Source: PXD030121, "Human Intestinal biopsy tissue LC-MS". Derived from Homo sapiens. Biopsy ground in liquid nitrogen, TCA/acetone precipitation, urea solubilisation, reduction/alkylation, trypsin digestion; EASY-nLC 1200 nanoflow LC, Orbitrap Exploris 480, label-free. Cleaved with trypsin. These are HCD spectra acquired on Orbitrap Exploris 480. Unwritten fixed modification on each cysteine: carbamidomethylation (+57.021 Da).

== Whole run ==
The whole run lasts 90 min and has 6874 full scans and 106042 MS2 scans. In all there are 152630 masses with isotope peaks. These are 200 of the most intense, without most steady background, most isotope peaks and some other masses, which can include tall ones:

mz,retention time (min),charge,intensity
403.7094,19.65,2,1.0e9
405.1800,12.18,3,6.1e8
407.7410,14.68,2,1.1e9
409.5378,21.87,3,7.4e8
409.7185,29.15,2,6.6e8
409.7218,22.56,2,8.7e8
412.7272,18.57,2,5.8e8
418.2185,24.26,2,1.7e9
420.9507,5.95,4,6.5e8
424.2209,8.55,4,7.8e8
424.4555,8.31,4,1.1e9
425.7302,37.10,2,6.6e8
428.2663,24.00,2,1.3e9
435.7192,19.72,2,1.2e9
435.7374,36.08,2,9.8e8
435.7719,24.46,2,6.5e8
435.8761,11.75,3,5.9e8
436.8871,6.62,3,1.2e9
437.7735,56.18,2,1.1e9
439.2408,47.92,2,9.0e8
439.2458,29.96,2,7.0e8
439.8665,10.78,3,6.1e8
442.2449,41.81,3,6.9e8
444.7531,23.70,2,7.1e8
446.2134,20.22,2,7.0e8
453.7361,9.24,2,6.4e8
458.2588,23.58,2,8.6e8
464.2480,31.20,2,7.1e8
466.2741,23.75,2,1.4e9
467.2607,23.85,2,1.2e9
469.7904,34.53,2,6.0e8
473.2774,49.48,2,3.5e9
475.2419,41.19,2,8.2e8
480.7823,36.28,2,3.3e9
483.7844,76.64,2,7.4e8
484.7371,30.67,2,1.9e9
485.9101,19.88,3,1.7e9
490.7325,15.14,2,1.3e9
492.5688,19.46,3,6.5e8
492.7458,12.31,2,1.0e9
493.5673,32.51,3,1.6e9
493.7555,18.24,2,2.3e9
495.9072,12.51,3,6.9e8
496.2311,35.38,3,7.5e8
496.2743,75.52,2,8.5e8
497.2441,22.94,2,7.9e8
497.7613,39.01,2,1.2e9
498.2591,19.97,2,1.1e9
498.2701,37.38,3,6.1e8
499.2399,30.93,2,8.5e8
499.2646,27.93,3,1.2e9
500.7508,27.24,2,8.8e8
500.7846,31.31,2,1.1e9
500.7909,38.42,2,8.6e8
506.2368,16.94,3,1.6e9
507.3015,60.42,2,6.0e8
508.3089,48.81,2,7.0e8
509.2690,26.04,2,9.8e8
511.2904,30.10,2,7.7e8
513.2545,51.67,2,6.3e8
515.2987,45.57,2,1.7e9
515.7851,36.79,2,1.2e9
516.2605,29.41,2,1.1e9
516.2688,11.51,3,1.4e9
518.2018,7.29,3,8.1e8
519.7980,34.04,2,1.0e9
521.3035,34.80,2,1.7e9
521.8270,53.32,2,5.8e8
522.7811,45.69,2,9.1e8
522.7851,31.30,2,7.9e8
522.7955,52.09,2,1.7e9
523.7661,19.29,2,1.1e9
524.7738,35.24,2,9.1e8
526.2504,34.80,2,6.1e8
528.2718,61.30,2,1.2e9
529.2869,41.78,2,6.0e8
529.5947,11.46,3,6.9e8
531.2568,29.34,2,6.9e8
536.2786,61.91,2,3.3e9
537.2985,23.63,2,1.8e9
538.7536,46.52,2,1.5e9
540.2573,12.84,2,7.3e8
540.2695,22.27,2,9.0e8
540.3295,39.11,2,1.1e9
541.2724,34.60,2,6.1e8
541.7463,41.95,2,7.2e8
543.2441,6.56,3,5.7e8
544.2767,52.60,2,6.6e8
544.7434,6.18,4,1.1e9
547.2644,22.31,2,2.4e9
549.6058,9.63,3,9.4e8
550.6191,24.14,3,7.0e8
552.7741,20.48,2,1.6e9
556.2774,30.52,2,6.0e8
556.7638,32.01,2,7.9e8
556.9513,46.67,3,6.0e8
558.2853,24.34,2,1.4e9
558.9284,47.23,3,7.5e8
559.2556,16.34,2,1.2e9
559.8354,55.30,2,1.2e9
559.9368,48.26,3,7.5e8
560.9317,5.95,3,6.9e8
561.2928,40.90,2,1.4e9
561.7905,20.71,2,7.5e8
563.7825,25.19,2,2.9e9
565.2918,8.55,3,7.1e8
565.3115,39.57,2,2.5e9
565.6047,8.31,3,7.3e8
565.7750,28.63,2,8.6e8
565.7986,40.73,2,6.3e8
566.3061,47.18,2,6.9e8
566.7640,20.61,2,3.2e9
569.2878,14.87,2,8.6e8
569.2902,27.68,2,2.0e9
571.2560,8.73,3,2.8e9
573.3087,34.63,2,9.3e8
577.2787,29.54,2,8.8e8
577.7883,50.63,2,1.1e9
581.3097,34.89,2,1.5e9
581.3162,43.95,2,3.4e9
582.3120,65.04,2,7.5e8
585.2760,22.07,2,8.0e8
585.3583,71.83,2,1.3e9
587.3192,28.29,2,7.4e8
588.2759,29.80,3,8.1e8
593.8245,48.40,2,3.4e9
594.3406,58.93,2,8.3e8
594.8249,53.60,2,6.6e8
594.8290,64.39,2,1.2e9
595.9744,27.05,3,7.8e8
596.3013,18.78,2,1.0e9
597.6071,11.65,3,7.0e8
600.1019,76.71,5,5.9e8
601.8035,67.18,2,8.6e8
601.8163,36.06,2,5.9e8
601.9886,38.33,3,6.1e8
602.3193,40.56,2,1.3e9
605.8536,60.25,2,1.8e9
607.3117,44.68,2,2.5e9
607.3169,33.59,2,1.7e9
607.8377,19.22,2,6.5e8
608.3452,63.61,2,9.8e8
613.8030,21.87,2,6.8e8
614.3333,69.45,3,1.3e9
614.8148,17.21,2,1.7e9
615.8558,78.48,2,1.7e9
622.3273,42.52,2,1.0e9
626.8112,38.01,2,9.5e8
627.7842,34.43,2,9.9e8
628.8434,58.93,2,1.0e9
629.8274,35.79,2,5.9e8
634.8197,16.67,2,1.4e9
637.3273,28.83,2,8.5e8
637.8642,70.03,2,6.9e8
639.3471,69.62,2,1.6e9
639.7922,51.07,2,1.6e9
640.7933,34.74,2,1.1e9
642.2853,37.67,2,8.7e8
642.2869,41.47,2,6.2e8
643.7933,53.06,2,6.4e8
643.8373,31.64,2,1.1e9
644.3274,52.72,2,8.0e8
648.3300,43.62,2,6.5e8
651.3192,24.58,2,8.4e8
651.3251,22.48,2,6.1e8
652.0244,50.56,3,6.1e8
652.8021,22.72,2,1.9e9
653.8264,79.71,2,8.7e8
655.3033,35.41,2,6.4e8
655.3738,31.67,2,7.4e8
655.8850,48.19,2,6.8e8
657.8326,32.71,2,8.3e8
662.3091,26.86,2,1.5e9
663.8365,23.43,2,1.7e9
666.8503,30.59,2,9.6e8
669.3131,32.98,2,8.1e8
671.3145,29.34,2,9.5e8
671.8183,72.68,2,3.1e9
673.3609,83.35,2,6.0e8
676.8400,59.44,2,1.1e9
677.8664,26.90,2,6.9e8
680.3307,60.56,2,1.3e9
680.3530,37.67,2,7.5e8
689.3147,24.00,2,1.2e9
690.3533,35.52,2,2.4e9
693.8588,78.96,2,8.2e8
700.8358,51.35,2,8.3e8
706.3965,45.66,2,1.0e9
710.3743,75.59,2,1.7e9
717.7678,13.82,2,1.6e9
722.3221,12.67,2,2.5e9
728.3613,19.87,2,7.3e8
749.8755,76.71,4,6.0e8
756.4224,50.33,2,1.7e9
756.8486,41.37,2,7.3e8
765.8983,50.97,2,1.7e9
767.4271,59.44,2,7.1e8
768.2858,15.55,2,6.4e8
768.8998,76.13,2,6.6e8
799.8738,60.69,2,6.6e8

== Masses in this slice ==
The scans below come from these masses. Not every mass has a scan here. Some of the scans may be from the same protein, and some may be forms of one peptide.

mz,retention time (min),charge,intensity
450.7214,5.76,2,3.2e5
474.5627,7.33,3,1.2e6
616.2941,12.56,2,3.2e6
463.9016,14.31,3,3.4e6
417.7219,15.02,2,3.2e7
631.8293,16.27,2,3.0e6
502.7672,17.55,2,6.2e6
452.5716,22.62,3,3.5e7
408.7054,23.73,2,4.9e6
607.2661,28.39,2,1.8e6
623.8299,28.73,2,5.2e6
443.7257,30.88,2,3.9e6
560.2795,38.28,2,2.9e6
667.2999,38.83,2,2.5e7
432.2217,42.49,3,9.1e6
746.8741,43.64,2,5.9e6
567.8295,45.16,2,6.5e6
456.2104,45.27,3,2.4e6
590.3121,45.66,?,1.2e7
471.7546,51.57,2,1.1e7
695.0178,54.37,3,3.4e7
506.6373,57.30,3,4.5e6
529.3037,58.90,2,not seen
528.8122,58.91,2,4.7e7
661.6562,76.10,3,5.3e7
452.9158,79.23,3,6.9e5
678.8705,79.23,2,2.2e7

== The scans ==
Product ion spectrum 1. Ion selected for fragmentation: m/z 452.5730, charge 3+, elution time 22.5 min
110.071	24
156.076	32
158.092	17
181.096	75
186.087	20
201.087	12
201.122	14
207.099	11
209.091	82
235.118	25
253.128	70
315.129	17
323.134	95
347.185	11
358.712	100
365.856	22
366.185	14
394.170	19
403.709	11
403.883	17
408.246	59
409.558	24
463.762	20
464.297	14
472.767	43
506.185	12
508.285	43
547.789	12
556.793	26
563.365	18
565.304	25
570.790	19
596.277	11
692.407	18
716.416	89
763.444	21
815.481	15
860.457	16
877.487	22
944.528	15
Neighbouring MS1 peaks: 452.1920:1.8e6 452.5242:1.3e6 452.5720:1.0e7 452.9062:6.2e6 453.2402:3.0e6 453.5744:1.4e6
What each peak is: 156.076 y1 +H | 253.128 y2 +P | 716.416 y6 | 358.712 y6^2 | 815.481 y7 +V | 408.246 y7^2 | 944.528 y8 +E | 472.767 y8^2 | 508.285 y9^2 +A | 565.304 y10^2 +N | 409.558 y11^3 +P | 235.118 y2-H2O | 463.762 y8-H2O^2 | 556.793 y10-NH3^2 | 209.091 b2-H2O | 323.134 b3-H2O | 394.170 b4-H2O | 158.092 NA-CO internal | 186.087 NA internal | 201.087 AE internal | 315.129 NAE internal | 464.297 PRPI internal | 110.071 H immonium
Leading candidate: EPNAEVPRPIPH, very high
From: OCIA domain-containing protein 1 (OCIAD1, Q9NX40)

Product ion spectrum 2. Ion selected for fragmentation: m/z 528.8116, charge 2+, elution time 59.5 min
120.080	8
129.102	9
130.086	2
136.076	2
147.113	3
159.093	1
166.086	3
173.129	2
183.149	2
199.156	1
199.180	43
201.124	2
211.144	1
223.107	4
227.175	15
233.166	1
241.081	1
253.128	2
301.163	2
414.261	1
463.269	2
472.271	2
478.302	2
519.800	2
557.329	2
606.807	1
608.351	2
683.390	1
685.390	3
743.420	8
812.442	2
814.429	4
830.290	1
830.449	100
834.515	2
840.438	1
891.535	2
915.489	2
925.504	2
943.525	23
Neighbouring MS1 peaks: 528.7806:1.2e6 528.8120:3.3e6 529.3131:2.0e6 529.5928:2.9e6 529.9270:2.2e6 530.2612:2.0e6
What each peak is: 166.086 y1 +F | 223.107 y2 +G | 743.420 y7 | 830.449 y8 +S | 943.525 y9 +L | 472.271 y9^2 | 227.175 b2 +IL | 834.515 b8 | 891.535 b9 +G | 812.442 y8-H2O | 463.269 y9-H2O^2 | 199.180 a2 | 519.800 p-H2O^2 | 173.129 LS-CO internal | 183.149 PL-CO internal | 201.124 LS internal | 211.144 PL internal | 301.163 SGR internal | 120.080 F immonium
Leading candidate: ILSGRPPLGF, very high
From: Tripeptidyl-peptidase 1 (TPP1, O14773)

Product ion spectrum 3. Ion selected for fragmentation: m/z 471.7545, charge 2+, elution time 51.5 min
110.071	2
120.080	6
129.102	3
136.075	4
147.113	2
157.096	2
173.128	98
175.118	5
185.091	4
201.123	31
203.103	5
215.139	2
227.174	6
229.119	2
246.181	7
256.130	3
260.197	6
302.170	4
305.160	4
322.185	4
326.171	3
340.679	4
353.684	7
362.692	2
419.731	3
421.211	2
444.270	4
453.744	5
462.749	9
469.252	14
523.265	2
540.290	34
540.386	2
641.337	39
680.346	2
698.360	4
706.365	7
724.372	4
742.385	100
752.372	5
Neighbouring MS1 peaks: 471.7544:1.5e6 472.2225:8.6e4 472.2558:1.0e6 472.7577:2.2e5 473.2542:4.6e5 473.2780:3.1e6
What each peak is: 175.118 y1 +R | 322.185 y2 +F | 469.252 y3 +F | 540.290 y4 +A | 641.337 y5 +T | 742.385 y6 +T | 201.123 b2 +SL | 302.170 b3 +T | 305.160 y2-NH3 | 523.265 y4-NH3 | 724.372 y6-H2O | 362.692 y6-H2O^2 | 173.128 a2 | 462.749 p-H2O^2 | 185.091 TT-H2O internal | 203.103 TT internal | 215.139 LT internal | 120.080 F immonium
Leading candidate: SLTTAFFR, very high
From: Ras-related protein Rab-27A (RAB27A, P51159) (or a close relative)

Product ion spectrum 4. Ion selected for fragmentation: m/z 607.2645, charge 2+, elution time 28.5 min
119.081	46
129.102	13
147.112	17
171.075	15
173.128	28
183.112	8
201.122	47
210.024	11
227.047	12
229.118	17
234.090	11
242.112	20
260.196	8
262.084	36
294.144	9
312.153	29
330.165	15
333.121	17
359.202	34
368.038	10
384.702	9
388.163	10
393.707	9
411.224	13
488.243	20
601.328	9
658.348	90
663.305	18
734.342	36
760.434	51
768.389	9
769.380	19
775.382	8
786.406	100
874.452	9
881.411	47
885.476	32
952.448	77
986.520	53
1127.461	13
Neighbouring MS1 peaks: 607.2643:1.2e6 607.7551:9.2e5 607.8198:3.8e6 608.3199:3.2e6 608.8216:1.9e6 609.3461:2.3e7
What each peak is: 147.112 y1 +K | 663.305 y5 | 734.342 y6 +A | 881.411 y7 +F | 952.448 y8 +A | 262.084 b2 +TC | 333.121 b3 +A | 129.102 y1-H2O | 234.090 a2 | 388.163 SNW internal
Leading candidate: TCAFASNWEK, very high
From: Sulfotransferase 1B1 (SULT1B1, O43704)

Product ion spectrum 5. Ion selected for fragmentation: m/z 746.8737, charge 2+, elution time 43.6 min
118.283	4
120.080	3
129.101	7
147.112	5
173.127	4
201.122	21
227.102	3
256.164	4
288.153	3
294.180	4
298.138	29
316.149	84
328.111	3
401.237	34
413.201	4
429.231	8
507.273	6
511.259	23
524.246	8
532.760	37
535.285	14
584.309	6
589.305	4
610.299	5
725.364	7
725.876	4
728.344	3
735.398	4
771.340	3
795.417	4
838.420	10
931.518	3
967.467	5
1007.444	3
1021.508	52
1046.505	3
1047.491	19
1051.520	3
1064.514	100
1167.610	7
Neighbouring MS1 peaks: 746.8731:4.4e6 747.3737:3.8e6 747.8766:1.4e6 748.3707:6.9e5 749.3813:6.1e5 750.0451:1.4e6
What each peak is: 147.112 y1 +K | 1064.514 y8 | 532.760 y8^2 | 589.305 y9^2 +L | 316.149 b3 +LDS | 429.231 b4 +L | 129.101 y1-H2O | 1046.505 y8-H2O | 1047.491 y8-NH3 | 524.246 y8-NH3^2 | 298.138 b3-H2O | 201.122 a2 | 288.153 a3 | 401.237 a4
Leading candidate: LDSLQTRQQM(ox)EK, moderate; alternatively LSDLQTRQQM(ox)EK, very low
These differ by one swap of neighbours.
From: A-kinase anchor protein 9 (AKAP9, Q99996), if the peptide is right

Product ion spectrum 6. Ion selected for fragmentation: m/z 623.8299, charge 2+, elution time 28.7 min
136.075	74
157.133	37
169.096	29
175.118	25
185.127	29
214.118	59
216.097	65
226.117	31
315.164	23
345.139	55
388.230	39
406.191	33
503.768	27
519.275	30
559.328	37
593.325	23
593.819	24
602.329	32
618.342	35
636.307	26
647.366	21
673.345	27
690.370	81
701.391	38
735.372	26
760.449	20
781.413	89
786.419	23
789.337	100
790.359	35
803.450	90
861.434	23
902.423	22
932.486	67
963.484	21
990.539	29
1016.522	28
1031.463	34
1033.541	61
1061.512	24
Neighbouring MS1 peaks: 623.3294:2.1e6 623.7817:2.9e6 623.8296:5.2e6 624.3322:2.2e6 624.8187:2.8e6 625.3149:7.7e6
What each peak is: 175.118 y1 +R | 388.230 y4 +AAA | 559.328 y5 +K(carb) | 690.370 y6 +M | 803.450 y7 +L | 932.486 y8 +E | 1033.541 y9 +T | 214.118 b2 +VN | 315.164 b3 +T | 673.345 y6-NH3 | 786.419 y7-NH3 | 1016.522 y9-NH3 | 345.139 NTE internal
Leading candidate: VNTELMK(carb)AAAR, high
From: Tripeptidyl-peptidase 1 (TPP1, O14773)

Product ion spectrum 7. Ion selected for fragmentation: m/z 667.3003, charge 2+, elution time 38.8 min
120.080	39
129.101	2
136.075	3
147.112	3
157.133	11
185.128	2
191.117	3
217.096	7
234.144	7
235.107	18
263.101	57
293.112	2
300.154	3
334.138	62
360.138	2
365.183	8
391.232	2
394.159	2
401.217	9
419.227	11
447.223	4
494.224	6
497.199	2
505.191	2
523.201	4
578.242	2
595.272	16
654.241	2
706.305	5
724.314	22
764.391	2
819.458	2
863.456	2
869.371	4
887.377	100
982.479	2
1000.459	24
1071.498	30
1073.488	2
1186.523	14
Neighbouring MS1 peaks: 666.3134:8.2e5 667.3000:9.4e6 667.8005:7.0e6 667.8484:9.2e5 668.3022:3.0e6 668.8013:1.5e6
What each peak is: 147.112 y1 +K | 234.144 y2 +S | 365.183 y3 +M | 494.224 y4 +E | 595.272 y5 +T | 724.314 y6 +E | 887.377 y7 +Y | 1000.459 y8 +I | 1071.498 y9 +A | 1186.523 y10 +D | 263.101 b2 +FD | 334.138 b3 +A | 447.223 b4 +I | 129.101 y1-H2O | 578.242 y5-NH3 | 706.305 y6-H2O | 869.371 y7-H2O | 235.107 a2 | 419.227 a4 | 157.133 AI-CO internal | 185.128 AI internal | 293.112 YE internal | 300.154 DAI internal | 360.138 ETE internal | 394.159 YET internal | 523.201 YETE internal | 120.080 F immonium | 136.075 Y immonium
Leading candidate: FDAIYETEMSK, very high
From: Sulfotransferase 1B1 (SULT1B1, O43704)

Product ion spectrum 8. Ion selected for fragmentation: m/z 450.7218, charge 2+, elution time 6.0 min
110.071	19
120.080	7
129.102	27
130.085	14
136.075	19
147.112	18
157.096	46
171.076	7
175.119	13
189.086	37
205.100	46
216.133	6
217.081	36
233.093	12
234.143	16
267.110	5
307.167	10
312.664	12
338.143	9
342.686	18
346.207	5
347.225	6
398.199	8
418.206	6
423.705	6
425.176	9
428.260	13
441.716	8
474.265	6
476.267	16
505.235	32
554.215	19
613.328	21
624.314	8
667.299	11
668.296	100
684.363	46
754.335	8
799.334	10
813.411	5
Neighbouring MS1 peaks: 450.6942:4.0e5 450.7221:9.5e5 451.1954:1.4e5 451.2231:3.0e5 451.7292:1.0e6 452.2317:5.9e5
What each peak is: -
Leading candidate: no confident match

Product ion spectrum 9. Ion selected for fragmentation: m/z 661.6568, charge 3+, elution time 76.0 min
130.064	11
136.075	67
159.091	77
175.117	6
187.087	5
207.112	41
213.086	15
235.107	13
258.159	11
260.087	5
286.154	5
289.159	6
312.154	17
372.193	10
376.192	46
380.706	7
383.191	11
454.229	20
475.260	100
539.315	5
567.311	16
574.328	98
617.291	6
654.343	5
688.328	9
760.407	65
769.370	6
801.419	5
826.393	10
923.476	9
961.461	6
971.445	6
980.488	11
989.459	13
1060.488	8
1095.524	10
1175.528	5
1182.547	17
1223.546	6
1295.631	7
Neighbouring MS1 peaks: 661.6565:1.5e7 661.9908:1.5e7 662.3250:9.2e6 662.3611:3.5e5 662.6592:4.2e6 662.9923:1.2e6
What each peak is: 175.117 y1 +R | 289.159 y2 +N | 376.192 y3 +S | 475.260 y4 +V | 574.328 y5 +V | 760.407 y6 +W | 380.706 y6^2 | 923.476 y7 +Y | 980.488 y8 +G | 1095.524 y9 +D | 1182.547 y10 +S | 1295.631 y11 +L | 235.107 b2 +AY | 617.291 b6 | 688.328 b7 +A | 1060.488 b11 | 1223.546 b12 +Y | 372.193 y6-NH3^2 | 207.112 a2 | 213.086 PD internal | 258.159 WV-CO internal | 260.087 SDG internal | 286.154 WV internal | 312.154 PDV internal | 383.191 PDVA internal | 454.229 PDVAA internal | 567.311 PDVAAL internal | 136.075 Y immonium | 159.091 W immonium
Leading candidate: AYPDVAALSDGYWVVSNR, very high
From: Tripeptidyl-peptidase 1 (TPP1, O14773)

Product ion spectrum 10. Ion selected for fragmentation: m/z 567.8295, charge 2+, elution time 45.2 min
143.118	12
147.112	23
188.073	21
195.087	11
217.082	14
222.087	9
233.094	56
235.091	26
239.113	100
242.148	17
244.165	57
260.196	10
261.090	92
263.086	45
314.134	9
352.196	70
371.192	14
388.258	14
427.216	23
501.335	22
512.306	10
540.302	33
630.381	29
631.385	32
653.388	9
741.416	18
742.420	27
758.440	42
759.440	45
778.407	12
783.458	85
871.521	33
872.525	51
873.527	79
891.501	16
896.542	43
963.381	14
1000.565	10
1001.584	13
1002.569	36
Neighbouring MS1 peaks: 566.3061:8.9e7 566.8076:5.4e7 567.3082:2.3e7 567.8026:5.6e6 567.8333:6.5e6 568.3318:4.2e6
What each peak is: 147.112 y1 +K | 244.165 y2 +P | 783.458 y7 | 896.542 y8 +L | 239.113 b2 +TH | 352.196 b3 +L | 778.407 b7 | 314.134 PTD internal | 427.216 LPTD internal | 540.302 PTDLL internal
Leading candidate: THLPTDLLPK, very high
From: Sulfotransferase 1B1 (SULT1B1, O43704)
Looks chimeric with: MELQEIQLK, 2+, precursor 566.31. Ions: 260.196 y2 | 261.090 b2 | 501.335 y4 | 630.381 y5 | 758.440 y6 | 871.521 y7 | 1000.565 y8

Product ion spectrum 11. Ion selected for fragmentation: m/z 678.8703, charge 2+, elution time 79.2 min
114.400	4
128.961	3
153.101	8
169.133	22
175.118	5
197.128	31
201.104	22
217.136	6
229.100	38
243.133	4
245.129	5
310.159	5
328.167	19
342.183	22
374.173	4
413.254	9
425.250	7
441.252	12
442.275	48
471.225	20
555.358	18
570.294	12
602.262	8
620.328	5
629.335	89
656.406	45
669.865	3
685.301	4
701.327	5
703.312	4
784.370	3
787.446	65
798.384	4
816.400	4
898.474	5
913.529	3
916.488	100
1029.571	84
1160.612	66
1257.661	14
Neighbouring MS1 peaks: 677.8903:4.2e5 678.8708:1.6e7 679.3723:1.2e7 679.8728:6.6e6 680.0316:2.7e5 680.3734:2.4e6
What each peak is: 175.118 y1 +R | 442.275 y4 +PGL | 555.358 y5 +L | 656.406 y6 +T | 787.446 y7 +M | 916.488 y8 +E | 1029.571 y9 +L | 1160.612 y10 +M | 1257.661 y11 +P | 629.335 y11^2 | 197.128 b2 +VP | 328.167 b3 +M | 441.252 b4 +L | 570.294 b5 +E | 701.327 b6 +M | 425.250 y4-NH3 | 898.474 y8-H2O | 620.328 y11-H2O^2 | 310.159 b3-H2O | 784.370 b7-H2O | 169.133 a2 | 413.254 a4 | 669.865 p-H2O^2 | 201.104 PM-CO internal | 217.136 ML-CO internal | 229.100 PM internal | 243.133 LE internal | 245.129 ML internal | 342.183 PML internal | 374.173 MLE internal | 471.225 PMLE internal | 602.262 PMLEM internal | 703.312 PMLEMT internal
Leading candidate: VPMLEMTLPGLR, very high
From: Sulfotransferase 1B1 (SULT1B1, O43704)

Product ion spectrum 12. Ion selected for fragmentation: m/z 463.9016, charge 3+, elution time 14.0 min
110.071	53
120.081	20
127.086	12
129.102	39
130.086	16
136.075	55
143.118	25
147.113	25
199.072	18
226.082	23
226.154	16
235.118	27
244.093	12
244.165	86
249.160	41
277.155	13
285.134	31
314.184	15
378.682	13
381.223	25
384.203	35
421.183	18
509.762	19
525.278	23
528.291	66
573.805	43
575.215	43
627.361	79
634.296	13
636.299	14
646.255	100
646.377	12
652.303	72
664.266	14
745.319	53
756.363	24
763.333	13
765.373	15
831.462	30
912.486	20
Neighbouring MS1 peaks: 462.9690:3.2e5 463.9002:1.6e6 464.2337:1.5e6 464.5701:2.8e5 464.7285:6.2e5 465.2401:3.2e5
What each peak is: 147.113 y1 +K | 244.165 y2 +P | 381.223 y3 +H | 528.291 y4 +F | 627.361 y5 +V | 314.184 y5^2 | 912.486 y8 +DAV | 525.278 y9^2 +H | 573.805 y10^2 +P | 244.093 b2 +EN | 664.266 b6 | 763.333 b7 +V | 129.102 y1-H2O | 130.086 y1-NH3 | 226.154 y2-H2O | 226.082 b2-H2O | 575.215 b5-H2O | 646.255 b6-H2O | 745.319 b7-H2O | 235.118 PH internal | 285.134 FH internal | 384.203 VFH internal | 421.183 PHDA internal | 110.071 H immonium | 120.081 F immonium
Leading candidate: ENPHDAVVFHPK, very high
From: Porphobilinogen deaminase (HMBS, P08397)

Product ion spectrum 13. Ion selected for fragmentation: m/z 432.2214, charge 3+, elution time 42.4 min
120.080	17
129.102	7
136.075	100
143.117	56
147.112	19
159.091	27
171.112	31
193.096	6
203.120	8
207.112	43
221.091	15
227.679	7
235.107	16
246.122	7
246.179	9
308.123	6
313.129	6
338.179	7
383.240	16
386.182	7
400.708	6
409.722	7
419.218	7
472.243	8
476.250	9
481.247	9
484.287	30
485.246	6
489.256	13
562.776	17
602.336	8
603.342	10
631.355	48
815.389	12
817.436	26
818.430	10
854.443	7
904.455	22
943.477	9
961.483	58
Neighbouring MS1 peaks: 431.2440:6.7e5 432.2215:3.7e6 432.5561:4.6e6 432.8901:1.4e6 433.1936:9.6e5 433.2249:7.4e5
What each peak is: 147.112 y1 +K | 246.179 y2 +V | 383.240 y3 +H | 484.287 y4 +T | 631.355 y5 +F | 817.436 y6 +W | 904.455 y7 +S | 961.483 y8 +G | 481.247 y8^2 | 562.776 y9^2 +Y | 171.112 b2 +VA | 129.102 y1-H2O | 400.708 y6-NH3^2 | 943.477 y8-H2O | 472.243 y8-H2O^2 | 143.117 a2 | 193.096 YG-CO internal | 207.112 AY-CO internal | 221.091 YG internal | 235.107 AY internal | 308.123 YGS internal | 338.179 THV internal | 386.182 FTH internal | 485.246 FTHV internal | 120.080 F immonium | 136.075 Y immonium | 159.091 W immonium
Leading candidate: VAYGSWFTHVK, very high
From: Sulfotransferase 1B1 (SULT1B1, O43704)

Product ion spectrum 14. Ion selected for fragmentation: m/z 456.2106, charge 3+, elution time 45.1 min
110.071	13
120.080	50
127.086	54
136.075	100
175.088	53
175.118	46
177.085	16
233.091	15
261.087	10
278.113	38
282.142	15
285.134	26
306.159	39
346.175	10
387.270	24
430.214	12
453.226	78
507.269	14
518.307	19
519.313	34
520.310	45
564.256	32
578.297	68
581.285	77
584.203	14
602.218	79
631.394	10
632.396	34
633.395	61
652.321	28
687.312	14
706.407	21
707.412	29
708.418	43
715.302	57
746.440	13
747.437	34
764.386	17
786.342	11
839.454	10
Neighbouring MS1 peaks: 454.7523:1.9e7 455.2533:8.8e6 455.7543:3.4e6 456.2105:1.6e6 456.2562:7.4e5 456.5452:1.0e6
What each peak is: 175.118 y1 +R | 306.159 y2 +M | 453.226 y3 +F | 581.285 y4 +Q | 652.321 y5 +A | 285.134 b2 +FH | 602.218 b5 +DSD | 715.302 b6 +L | 786.342 b7 +A | 564.256 y4-NH3 | 584.203 b5-H2O | 687.312 a6 | 110.071 H immonium | 120.080 F immonium
Leading candidate: FHDSDLAQFMR, very high
From: Tripeptidyl-peptidase 1 (TPP1, O14773)

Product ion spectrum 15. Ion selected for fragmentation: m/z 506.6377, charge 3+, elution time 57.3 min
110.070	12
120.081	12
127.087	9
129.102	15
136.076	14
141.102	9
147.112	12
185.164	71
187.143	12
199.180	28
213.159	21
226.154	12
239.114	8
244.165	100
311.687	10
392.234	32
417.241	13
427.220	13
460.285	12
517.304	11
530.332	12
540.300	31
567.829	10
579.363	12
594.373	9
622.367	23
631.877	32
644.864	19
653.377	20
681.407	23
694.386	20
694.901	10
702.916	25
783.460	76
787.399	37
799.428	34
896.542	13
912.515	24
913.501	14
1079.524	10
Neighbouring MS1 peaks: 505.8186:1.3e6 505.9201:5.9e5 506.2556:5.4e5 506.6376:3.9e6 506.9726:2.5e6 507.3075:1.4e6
Compared with scan 10, the neutral mass is about 383.25 Da heavier. The peaks in common include scan 10's y1, y2, y7 and y8. Shifted by that mass: scan 10's b2 to 622.367 (b5 here).
What each peak is: 147.112 y1 +K | 244.165 y2 +P | 783.460 y7 | 392.234 y7^2 | 896.542 y8 +L | 517.304 y9^2 +H | 567.829 y10^2 +T | 653.377 y11^2 +K(carb) | 702.916 y12^2 +V | 213.159 b2 +IV | 622.367 b5 +K(carb)TH | 311.687 b5^2 | 129.102 y1-H2O | 226.154 y2-H2O | 644.864 y11-NH3^2 | 185.164 a2 | 594.373 a5 | 239.114 TH internal | 427.220 LPTD internal | 540.300 PTDLL internal | 110.070 H immonium
Leading candidate: IVK(carb)THLPTDLLPK, high
From: Sulfotransferase 1B1 (SULT1B1, O43704)

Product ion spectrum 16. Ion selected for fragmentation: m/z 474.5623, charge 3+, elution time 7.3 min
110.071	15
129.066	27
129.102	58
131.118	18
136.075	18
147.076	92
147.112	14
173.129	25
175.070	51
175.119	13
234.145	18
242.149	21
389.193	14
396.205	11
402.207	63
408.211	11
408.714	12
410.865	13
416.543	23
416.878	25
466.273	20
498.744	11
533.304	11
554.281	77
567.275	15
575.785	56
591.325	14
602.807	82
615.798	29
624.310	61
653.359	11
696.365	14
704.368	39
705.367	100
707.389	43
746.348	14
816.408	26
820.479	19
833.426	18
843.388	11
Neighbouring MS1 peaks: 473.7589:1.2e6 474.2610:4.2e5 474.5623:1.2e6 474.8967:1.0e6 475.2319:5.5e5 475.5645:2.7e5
What each peak is: 147.112 y1 +K | 234.145 y2 +S | 533.304 y4 +QK(carb) | 696.365 y5 +Y | 498.744 y7^2 +HY | 575.785 y9^2 +PG | 624.310 y10^2 +P | 416.543 y10^3 | 175.070 b2 +SS | 129.102 y1-H2O | 567.275 y9-NH3^2 | 615.798 y10-NH3^2 | 147.076 a2 | 389.193 PPGH internal | 110.071 H immonium | 136.075 Y immonium | 416.878 y10^3 13C
Leading candidate: SSPPGHYYQK(carb)SK, moderate
From: OCIA domain-containing protein 1 (OCIAD1, Q9NX40), if the peptide is right

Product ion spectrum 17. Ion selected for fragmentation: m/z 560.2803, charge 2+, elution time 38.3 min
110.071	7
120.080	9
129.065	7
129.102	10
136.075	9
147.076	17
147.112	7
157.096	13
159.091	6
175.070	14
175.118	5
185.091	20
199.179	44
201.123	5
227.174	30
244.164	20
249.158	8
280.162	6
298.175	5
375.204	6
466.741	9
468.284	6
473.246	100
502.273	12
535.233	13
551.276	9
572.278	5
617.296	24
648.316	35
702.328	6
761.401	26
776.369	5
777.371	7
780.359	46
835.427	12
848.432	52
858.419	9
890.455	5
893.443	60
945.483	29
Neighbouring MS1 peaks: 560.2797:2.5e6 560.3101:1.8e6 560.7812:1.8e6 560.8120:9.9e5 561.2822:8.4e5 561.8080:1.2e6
What each peak is: 147.112 y1 +K | 244.164 y2 +P | 375.204 y3 +M | 535.233 y4 +C | 648.316 y5 +I | 761.401 y6 +I | 848.432 y7 +S | 945.483 y8 +P | 473.246 y8^2 | 175.070 b2 +SS | 129.102 y1-H2O | 147.076 a2 | 551.276 p-H2O^2 | 157.096 SP-CO internal | 185.091 SP internal | 199.179 II-CO internal | 201.123 SI internal | 227.174 II internal | 280.162 PSI-H2O internal | 298.175 PSI internal | 702.328 PSIICM internal
Leading candidate: SSPSIICMPK, very high
From: CCR4-NOT transcription complex subunit 2 (CNOT2, Q9NZN8)

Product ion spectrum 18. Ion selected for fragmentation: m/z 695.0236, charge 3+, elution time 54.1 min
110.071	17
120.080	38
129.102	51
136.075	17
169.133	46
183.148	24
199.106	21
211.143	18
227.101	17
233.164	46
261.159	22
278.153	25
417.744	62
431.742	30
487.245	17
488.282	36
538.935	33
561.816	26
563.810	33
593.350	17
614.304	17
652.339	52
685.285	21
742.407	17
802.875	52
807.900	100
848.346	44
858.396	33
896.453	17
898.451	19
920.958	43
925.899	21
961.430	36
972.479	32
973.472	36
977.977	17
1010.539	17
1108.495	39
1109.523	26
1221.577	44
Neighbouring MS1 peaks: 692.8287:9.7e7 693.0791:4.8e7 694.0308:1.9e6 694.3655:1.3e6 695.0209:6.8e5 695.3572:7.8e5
What each peak is: 278.153 y2 +MK | 685.285 y5 +YED | 848.346 y6 +Y | 961.430 y7 +L | 1108.495 y8 +F | 1221.577 y9 +L | 977.977 y15^2 | 129.102 b2^2 +KK | 652.339 b5 +EEH | 431.742 b7^2 +PI | 488.282 b8^2 +L | 561.816 b9^2 +F | 110.071 H immonium | 120.080 F immonium | 136.075 Y immonium
Leading candidate: KKEEHPILFLYYEDMK, very high
From: Sulfotransferase 1B1 (SULT1B1, O43704)

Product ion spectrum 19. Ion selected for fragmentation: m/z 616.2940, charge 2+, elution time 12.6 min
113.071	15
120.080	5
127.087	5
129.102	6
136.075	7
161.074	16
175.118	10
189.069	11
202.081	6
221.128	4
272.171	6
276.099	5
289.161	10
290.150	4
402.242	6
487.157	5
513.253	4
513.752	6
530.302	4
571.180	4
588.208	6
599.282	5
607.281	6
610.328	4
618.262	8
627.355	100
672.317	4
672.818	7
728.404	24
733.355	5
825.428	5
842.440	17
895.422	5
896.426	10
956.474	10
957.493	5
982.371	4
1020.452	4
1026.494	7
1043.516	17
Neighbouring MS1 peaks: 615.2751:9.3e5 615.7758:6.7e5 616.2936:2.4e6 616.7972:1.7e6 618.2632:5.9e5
What each peak is: 175.118 y1 +R | 289.161 y2 +N | 402.242 y3 +L | 530.302 y4 +Q | 627.355 y5 +P | 728.404 y6 +T | 842.440 y7 +N | 956.474 y8 +N | 1043.516 y9 +S | 189.069 b2 +GM | 276.099 b3 +S | 610.328 y5-NH3 | 825.428 y7-NH3 | 1026.494 y9-NH3 | 513.253 y9-H2O^2 | 513.752 y9-NH3^2 | 487.157 b5-NH3 | 588.208 b6-NH3 | 161.074 a2 | 607.281 p-H2O^2 | 202.081 SN internal
Leading candidate: GMSNNTPQLNR, very high
From: CCR4-NOT transcription complex subunit 2 (CNOT2, Q9NZN8)

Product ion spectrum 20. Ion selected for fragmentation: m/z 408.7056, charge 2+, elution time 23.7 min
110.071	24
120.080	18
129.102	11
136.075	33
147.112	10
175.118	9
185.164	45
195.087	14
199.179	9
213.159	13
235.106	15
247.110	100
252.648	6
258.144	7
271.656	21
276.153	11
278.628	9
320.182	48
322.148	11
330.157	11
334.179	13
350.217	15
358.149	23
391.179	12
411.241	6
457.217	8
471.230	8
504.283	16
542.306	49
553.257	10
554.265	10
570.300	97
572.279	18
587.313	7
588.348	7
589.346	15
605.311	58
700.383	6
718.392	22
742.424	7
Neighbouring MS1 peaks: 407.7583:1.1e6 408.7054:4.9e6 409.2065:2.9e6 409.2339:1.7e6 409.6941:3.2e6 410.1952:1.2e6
What each peak is: 247.110 y2 +PM | 213.159 b2 +LV | 350.217 b3 +H | 570.300 b5 +GY | 334.179 b6^2 +P | 185.164 a2 | 542.306 a5 | 195.087 HG internal | 358.149 HGY internal | 457.217 VHGY internal | 110.071 H immonium | 136.075 Y immonium
Leading candidate: LVHGYPM, moderate
From: Sulfotransferase 1B1 (SULT1B1, O43704), if the peptide is right

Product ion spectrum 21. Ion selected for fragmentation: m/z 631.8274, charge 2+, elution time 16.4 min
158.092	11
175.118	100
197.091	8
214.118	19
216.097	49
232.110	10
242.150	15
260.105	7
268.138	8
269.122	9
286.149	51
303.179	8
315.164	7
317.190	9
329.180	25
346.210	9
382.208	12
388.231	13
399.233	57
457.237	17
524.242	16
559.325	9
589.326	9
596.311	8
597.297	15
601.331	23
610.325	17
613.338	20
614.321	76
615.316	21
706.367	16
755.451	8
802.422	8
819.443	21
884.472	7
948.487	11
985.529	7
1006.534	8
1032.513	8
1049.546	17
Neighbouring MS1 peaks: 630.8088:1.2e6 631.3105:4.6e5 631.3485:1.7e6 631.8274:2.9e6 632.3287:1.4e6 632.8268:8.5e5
Compared with scan 6, this peptide measures about 16.00 Da heavier. Recurring here: scan 6's b2, b3, y1, y4 and y5. Moved by the same mass: scan 6's y6 to 706.367, y7 to 819.443, y8 to 948.487, y9 to 1049.546.
What each peak is: 175.118 y1 +R | 317.190 y3 +AA | 388.231 y4 +A | 559.325 y5 +K(carb) | 706.367 y6 +M(ox) | 819.443 y7 +L | 948.487 y8 +E | 1049.546 y9 +T | 214.118 b2 +VN | 315.164 b3 +T | 158.092 y1-NH3 | 755.451 y7-CH4SO | 802.422 y7-NH3 | 1032.513 y9-NH3 | 197.091 b2-NH3
Leading candidate: VNTELM(ox)K(carb)AAAR, high
From: Tripeptidyl-peptidase 1 (TPP1, O14773)

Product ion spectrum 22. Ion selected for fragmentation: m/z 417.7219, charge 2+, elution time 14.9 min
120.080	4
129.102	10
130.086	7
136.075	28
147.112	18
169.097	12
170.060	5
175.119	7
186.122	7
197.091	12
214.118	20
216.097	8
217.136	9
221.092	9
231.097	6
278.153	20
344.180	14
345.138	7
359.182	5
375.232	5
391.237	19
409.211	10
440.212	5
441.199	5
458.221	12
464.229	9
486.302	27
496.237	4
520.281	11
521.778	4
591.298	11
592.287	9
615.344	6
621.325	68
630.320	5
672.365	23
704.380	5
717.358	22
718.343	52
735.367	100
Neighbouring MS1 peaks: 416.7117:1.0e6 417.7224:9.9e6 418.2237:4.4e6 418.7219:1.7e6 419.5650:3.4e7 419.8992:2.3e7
Relative to scan 6, the neutral mass is about 412.22 Da lighter. Shared peaks include scan 6's b2. Moved by the same mass: scan 6's y5 to 147.112 (y1 here), y6 to 278.153 (y2 here), y7 to 391.237 (y3 here), y8 to 520.281 (y4 here), y9 to 621.325 (y5 here).
What each peak is: 147.112 y1 +K | 278.153 y2 +M | 391.237 y3 +L | 520.281 y4 +E | 621.325 y5 +T | 735.367 y6 +N | 214.118 b2 +VN | 129.102 y1-H2O | 130.086 y1-NH3 | 717.358 y6-H2O | 718.343 y6-NH3 | 359.182 y6-H2O^2 | 197.091 b2-NH3 | 186.122 a2 | 409.211 p-NH3^2 | 216.097 NT internal | 231.097 TE internal | 344.180 TEL internal | 345.138 NTE internal | 458.221 NTEL internal
Leading candidate: VNTELMK, very high
From: Tripeptidyl-peptidase 1 (TPP1, O14773)

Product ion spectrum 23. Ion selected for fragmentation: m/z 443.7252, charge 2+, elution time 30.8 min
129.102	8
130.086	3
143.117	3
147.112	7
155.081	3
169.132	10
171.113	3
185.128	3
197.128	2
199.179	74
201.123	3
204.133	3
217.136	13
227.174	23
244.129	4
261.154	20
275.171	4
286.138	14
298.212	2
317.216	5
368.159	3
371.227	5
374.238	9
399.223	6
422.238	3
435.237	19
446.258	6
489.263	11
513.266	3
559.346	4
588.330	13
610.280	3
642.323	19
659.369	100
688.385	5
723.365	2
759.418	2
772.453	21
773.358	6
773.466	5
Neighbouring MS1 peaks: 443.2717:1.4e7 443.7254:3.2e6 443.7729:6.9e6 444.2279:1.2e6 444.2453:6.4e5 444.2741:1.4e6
What each peak is: 147.112 y1 +K | 204.133 y2 +G | 275.171 y3 +A | 422.238 y4 +F | 642.323 y6 +GY | 773.358 y7 +M | 129.102 y1-H2O | 130.086 y1-NH3 | 217.136 a2
Leading candidate: IMGYFAGK, high
From: OCIA domain-containing protein 1 (OCIAD1, Q9NX40)

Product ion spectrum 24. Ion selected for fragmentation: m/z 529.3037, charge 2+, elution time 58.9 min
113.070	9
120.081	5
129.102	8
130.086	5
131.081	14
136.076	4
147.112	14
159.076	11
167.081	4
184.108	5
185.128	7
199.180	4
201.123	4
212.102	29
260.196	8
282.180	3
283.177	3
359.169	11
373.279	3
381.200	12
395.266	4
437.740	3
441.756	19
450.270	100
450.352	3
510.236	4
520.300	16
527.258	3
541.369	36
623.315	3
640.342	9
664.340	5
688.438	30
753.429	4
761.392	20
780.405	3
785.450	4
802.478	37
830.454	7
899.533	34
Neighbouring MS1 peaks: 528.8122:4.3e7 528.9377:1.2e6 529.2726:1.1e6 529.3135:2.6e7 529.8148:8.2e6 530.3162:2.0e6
What each peak is: 147.112 y1 +K | 260.196 y2 +L | 373.279 y3 +L | 541.369 y5 +PA | 688.438 y6 +F | 802.478 y7 +N | 899.533 y8 +P | 450.270 y8^2 | 159.076 b2 +GT | 129.102 y1-H2O | 130.086 y1-NH3 | 785.450 y7-NH3 | 441.756 y8-NH3^2 | 780.405 b8-H2O | 131.081 a2 | 520.300 p-H2O^2 | 184.108 PN-CO internal | 185.128 AL internal | 212.102 PN internal | 282.180 PAL internal | 359.169 PNF internal | 395.266 PALL internal | 527.258 PNFPA internal | 640.342 PNFPAL internal | 120.081 F immonium
Leading candidate: GTPNFPALLK, very high
From: Tripeptidyl-peptidase 1 (TPP1, O14773)

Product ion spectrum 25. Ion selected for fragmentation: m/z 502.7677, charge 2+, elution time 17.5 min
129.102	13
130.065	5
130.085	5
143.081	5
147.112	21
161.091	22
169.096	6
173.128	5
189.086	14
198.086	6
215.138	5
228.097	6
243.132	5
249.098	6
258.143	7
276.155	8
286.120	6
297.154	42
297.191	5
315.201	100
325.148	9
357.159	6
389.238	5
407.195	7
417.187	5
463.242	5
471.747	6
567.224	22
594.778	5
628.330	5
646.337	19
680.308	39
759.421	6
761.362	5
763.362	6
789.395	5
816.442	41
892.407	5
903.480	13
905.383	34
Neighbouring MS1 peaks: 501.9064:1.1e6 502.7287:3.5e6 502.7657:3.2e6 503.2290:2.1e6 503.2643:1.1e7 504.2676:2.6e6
What each peak is: 147.112 y1 +K | 276.155 y2 +E | 389.238 y3 +L | 646.337 y5 +EQ | 759.421 y6 +I | 816.442 y7 +G | 903.480 y8 +S | 189.086 b2 +TS | 129.102 y1-H2O | 130.085 y1-NH3 | 258.143 y2-H2O | 628.330 y5-H2O | 228.097 b3-H2O | 161.091 a2
Leading candidate: TSGIEQLEK, high
From: Sulfotransferase 1B1 (SULT1B1, O43704)

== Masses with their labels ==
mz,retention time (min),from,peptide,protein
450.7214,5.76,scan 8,not assigned,-
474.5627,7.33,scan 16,SSPPGHYYQK(carb)SK (uncertain),"OCIAD1, if the peptide is right"
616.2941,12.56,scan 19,GMSNNTPQLNR,CNOT2
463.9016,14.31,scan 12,ENPHDAVVFHPK,HMBS
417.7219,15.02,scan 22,VNTELMK,TPP1
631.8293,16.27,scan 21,VNTELM(ox)K(carb)AAAR,TPP1
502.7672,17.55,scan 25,TSGIEQLEK,SULT1B1
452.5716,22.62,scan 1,EPNAEVPRPIPH,OCIAD1
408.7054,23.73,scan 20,LVHGYPM (uncertain),"SULT1B1, if the peptide is right"
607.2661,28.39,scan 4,TCAFASNWEK,SULT1B1
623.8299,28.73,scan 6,VNTELMK(carb)AAAR,TPP1
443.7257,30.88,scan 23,IMGYFAGK,OCIAD1
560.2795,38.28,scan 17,SSPSIICMPK,CNOT2
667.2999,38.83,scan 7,FDAIYETEMSK,SULT1B1
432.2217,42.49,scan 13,VAYGSWFTHVK,SULT1B1
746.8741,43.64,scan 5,LDSLQTRQQM(ox)EK (uncertain),"AKAP9, if the peptide is right"
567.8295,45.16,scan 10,THLPTDLLPK,SULT1B1
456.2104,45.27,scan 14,FHDSDLAQFMR,TPP1
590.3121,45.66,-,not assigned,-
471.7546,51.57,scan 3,SLTTAFFR,RAB27A (or a close relative)
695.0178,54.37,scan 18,KKEEHPILFLYYEDMK,SULT1B1
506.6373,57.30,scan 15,IVK(carb)THLPTDLLPK,SULT1B1
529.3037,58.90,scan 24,GTPNFPALLK,TPP1
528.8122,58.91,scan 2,ILSGRPPLGF,TPP1
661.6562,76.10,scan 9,AYPDVAALSDGYWVVSNR,TPP1
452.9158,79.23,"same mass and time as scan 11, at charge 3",VPMLEMTLPGLR,SULT1B1
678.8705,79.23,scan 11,VPMLEMTLPGLR,SULT1B1

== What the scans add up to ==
- Scans 1 and 23: 2 peptides of OCIA domain-containing protein 1 (OCIAD1, Q9NX40). These scans cover residues 9-20 and 84-91 of its 245 residues. Scan 16 may belong here too.
- Scans 2, 6, 9, 14, 21, 22 and 24: 6 peptides of Tripeptidyl-peptidase 1 (TPP1, O14773). These scans cover residues 235-245, 340-350, 448-465, 493-502 and 549-558 of its 563 residues.
- Scans 4, 7, 10, 11, 13, 15, 18 and 25: 8 peptides of Sulfotransferase 1B1 (SULT1B1, O43704). These scans cover residues 21-30, 79-99, 105-117, 168-178, 183-198 and 277-287 of its 296 residues. Scan 20 may belong here too.
- Scans 17 and 19: 2 peptides of CCR4-NOT transcription complex subunit 2 (CNOT2, Q9NZN8). These scans cover residues 88-98 and 169-178 of its 540 residues.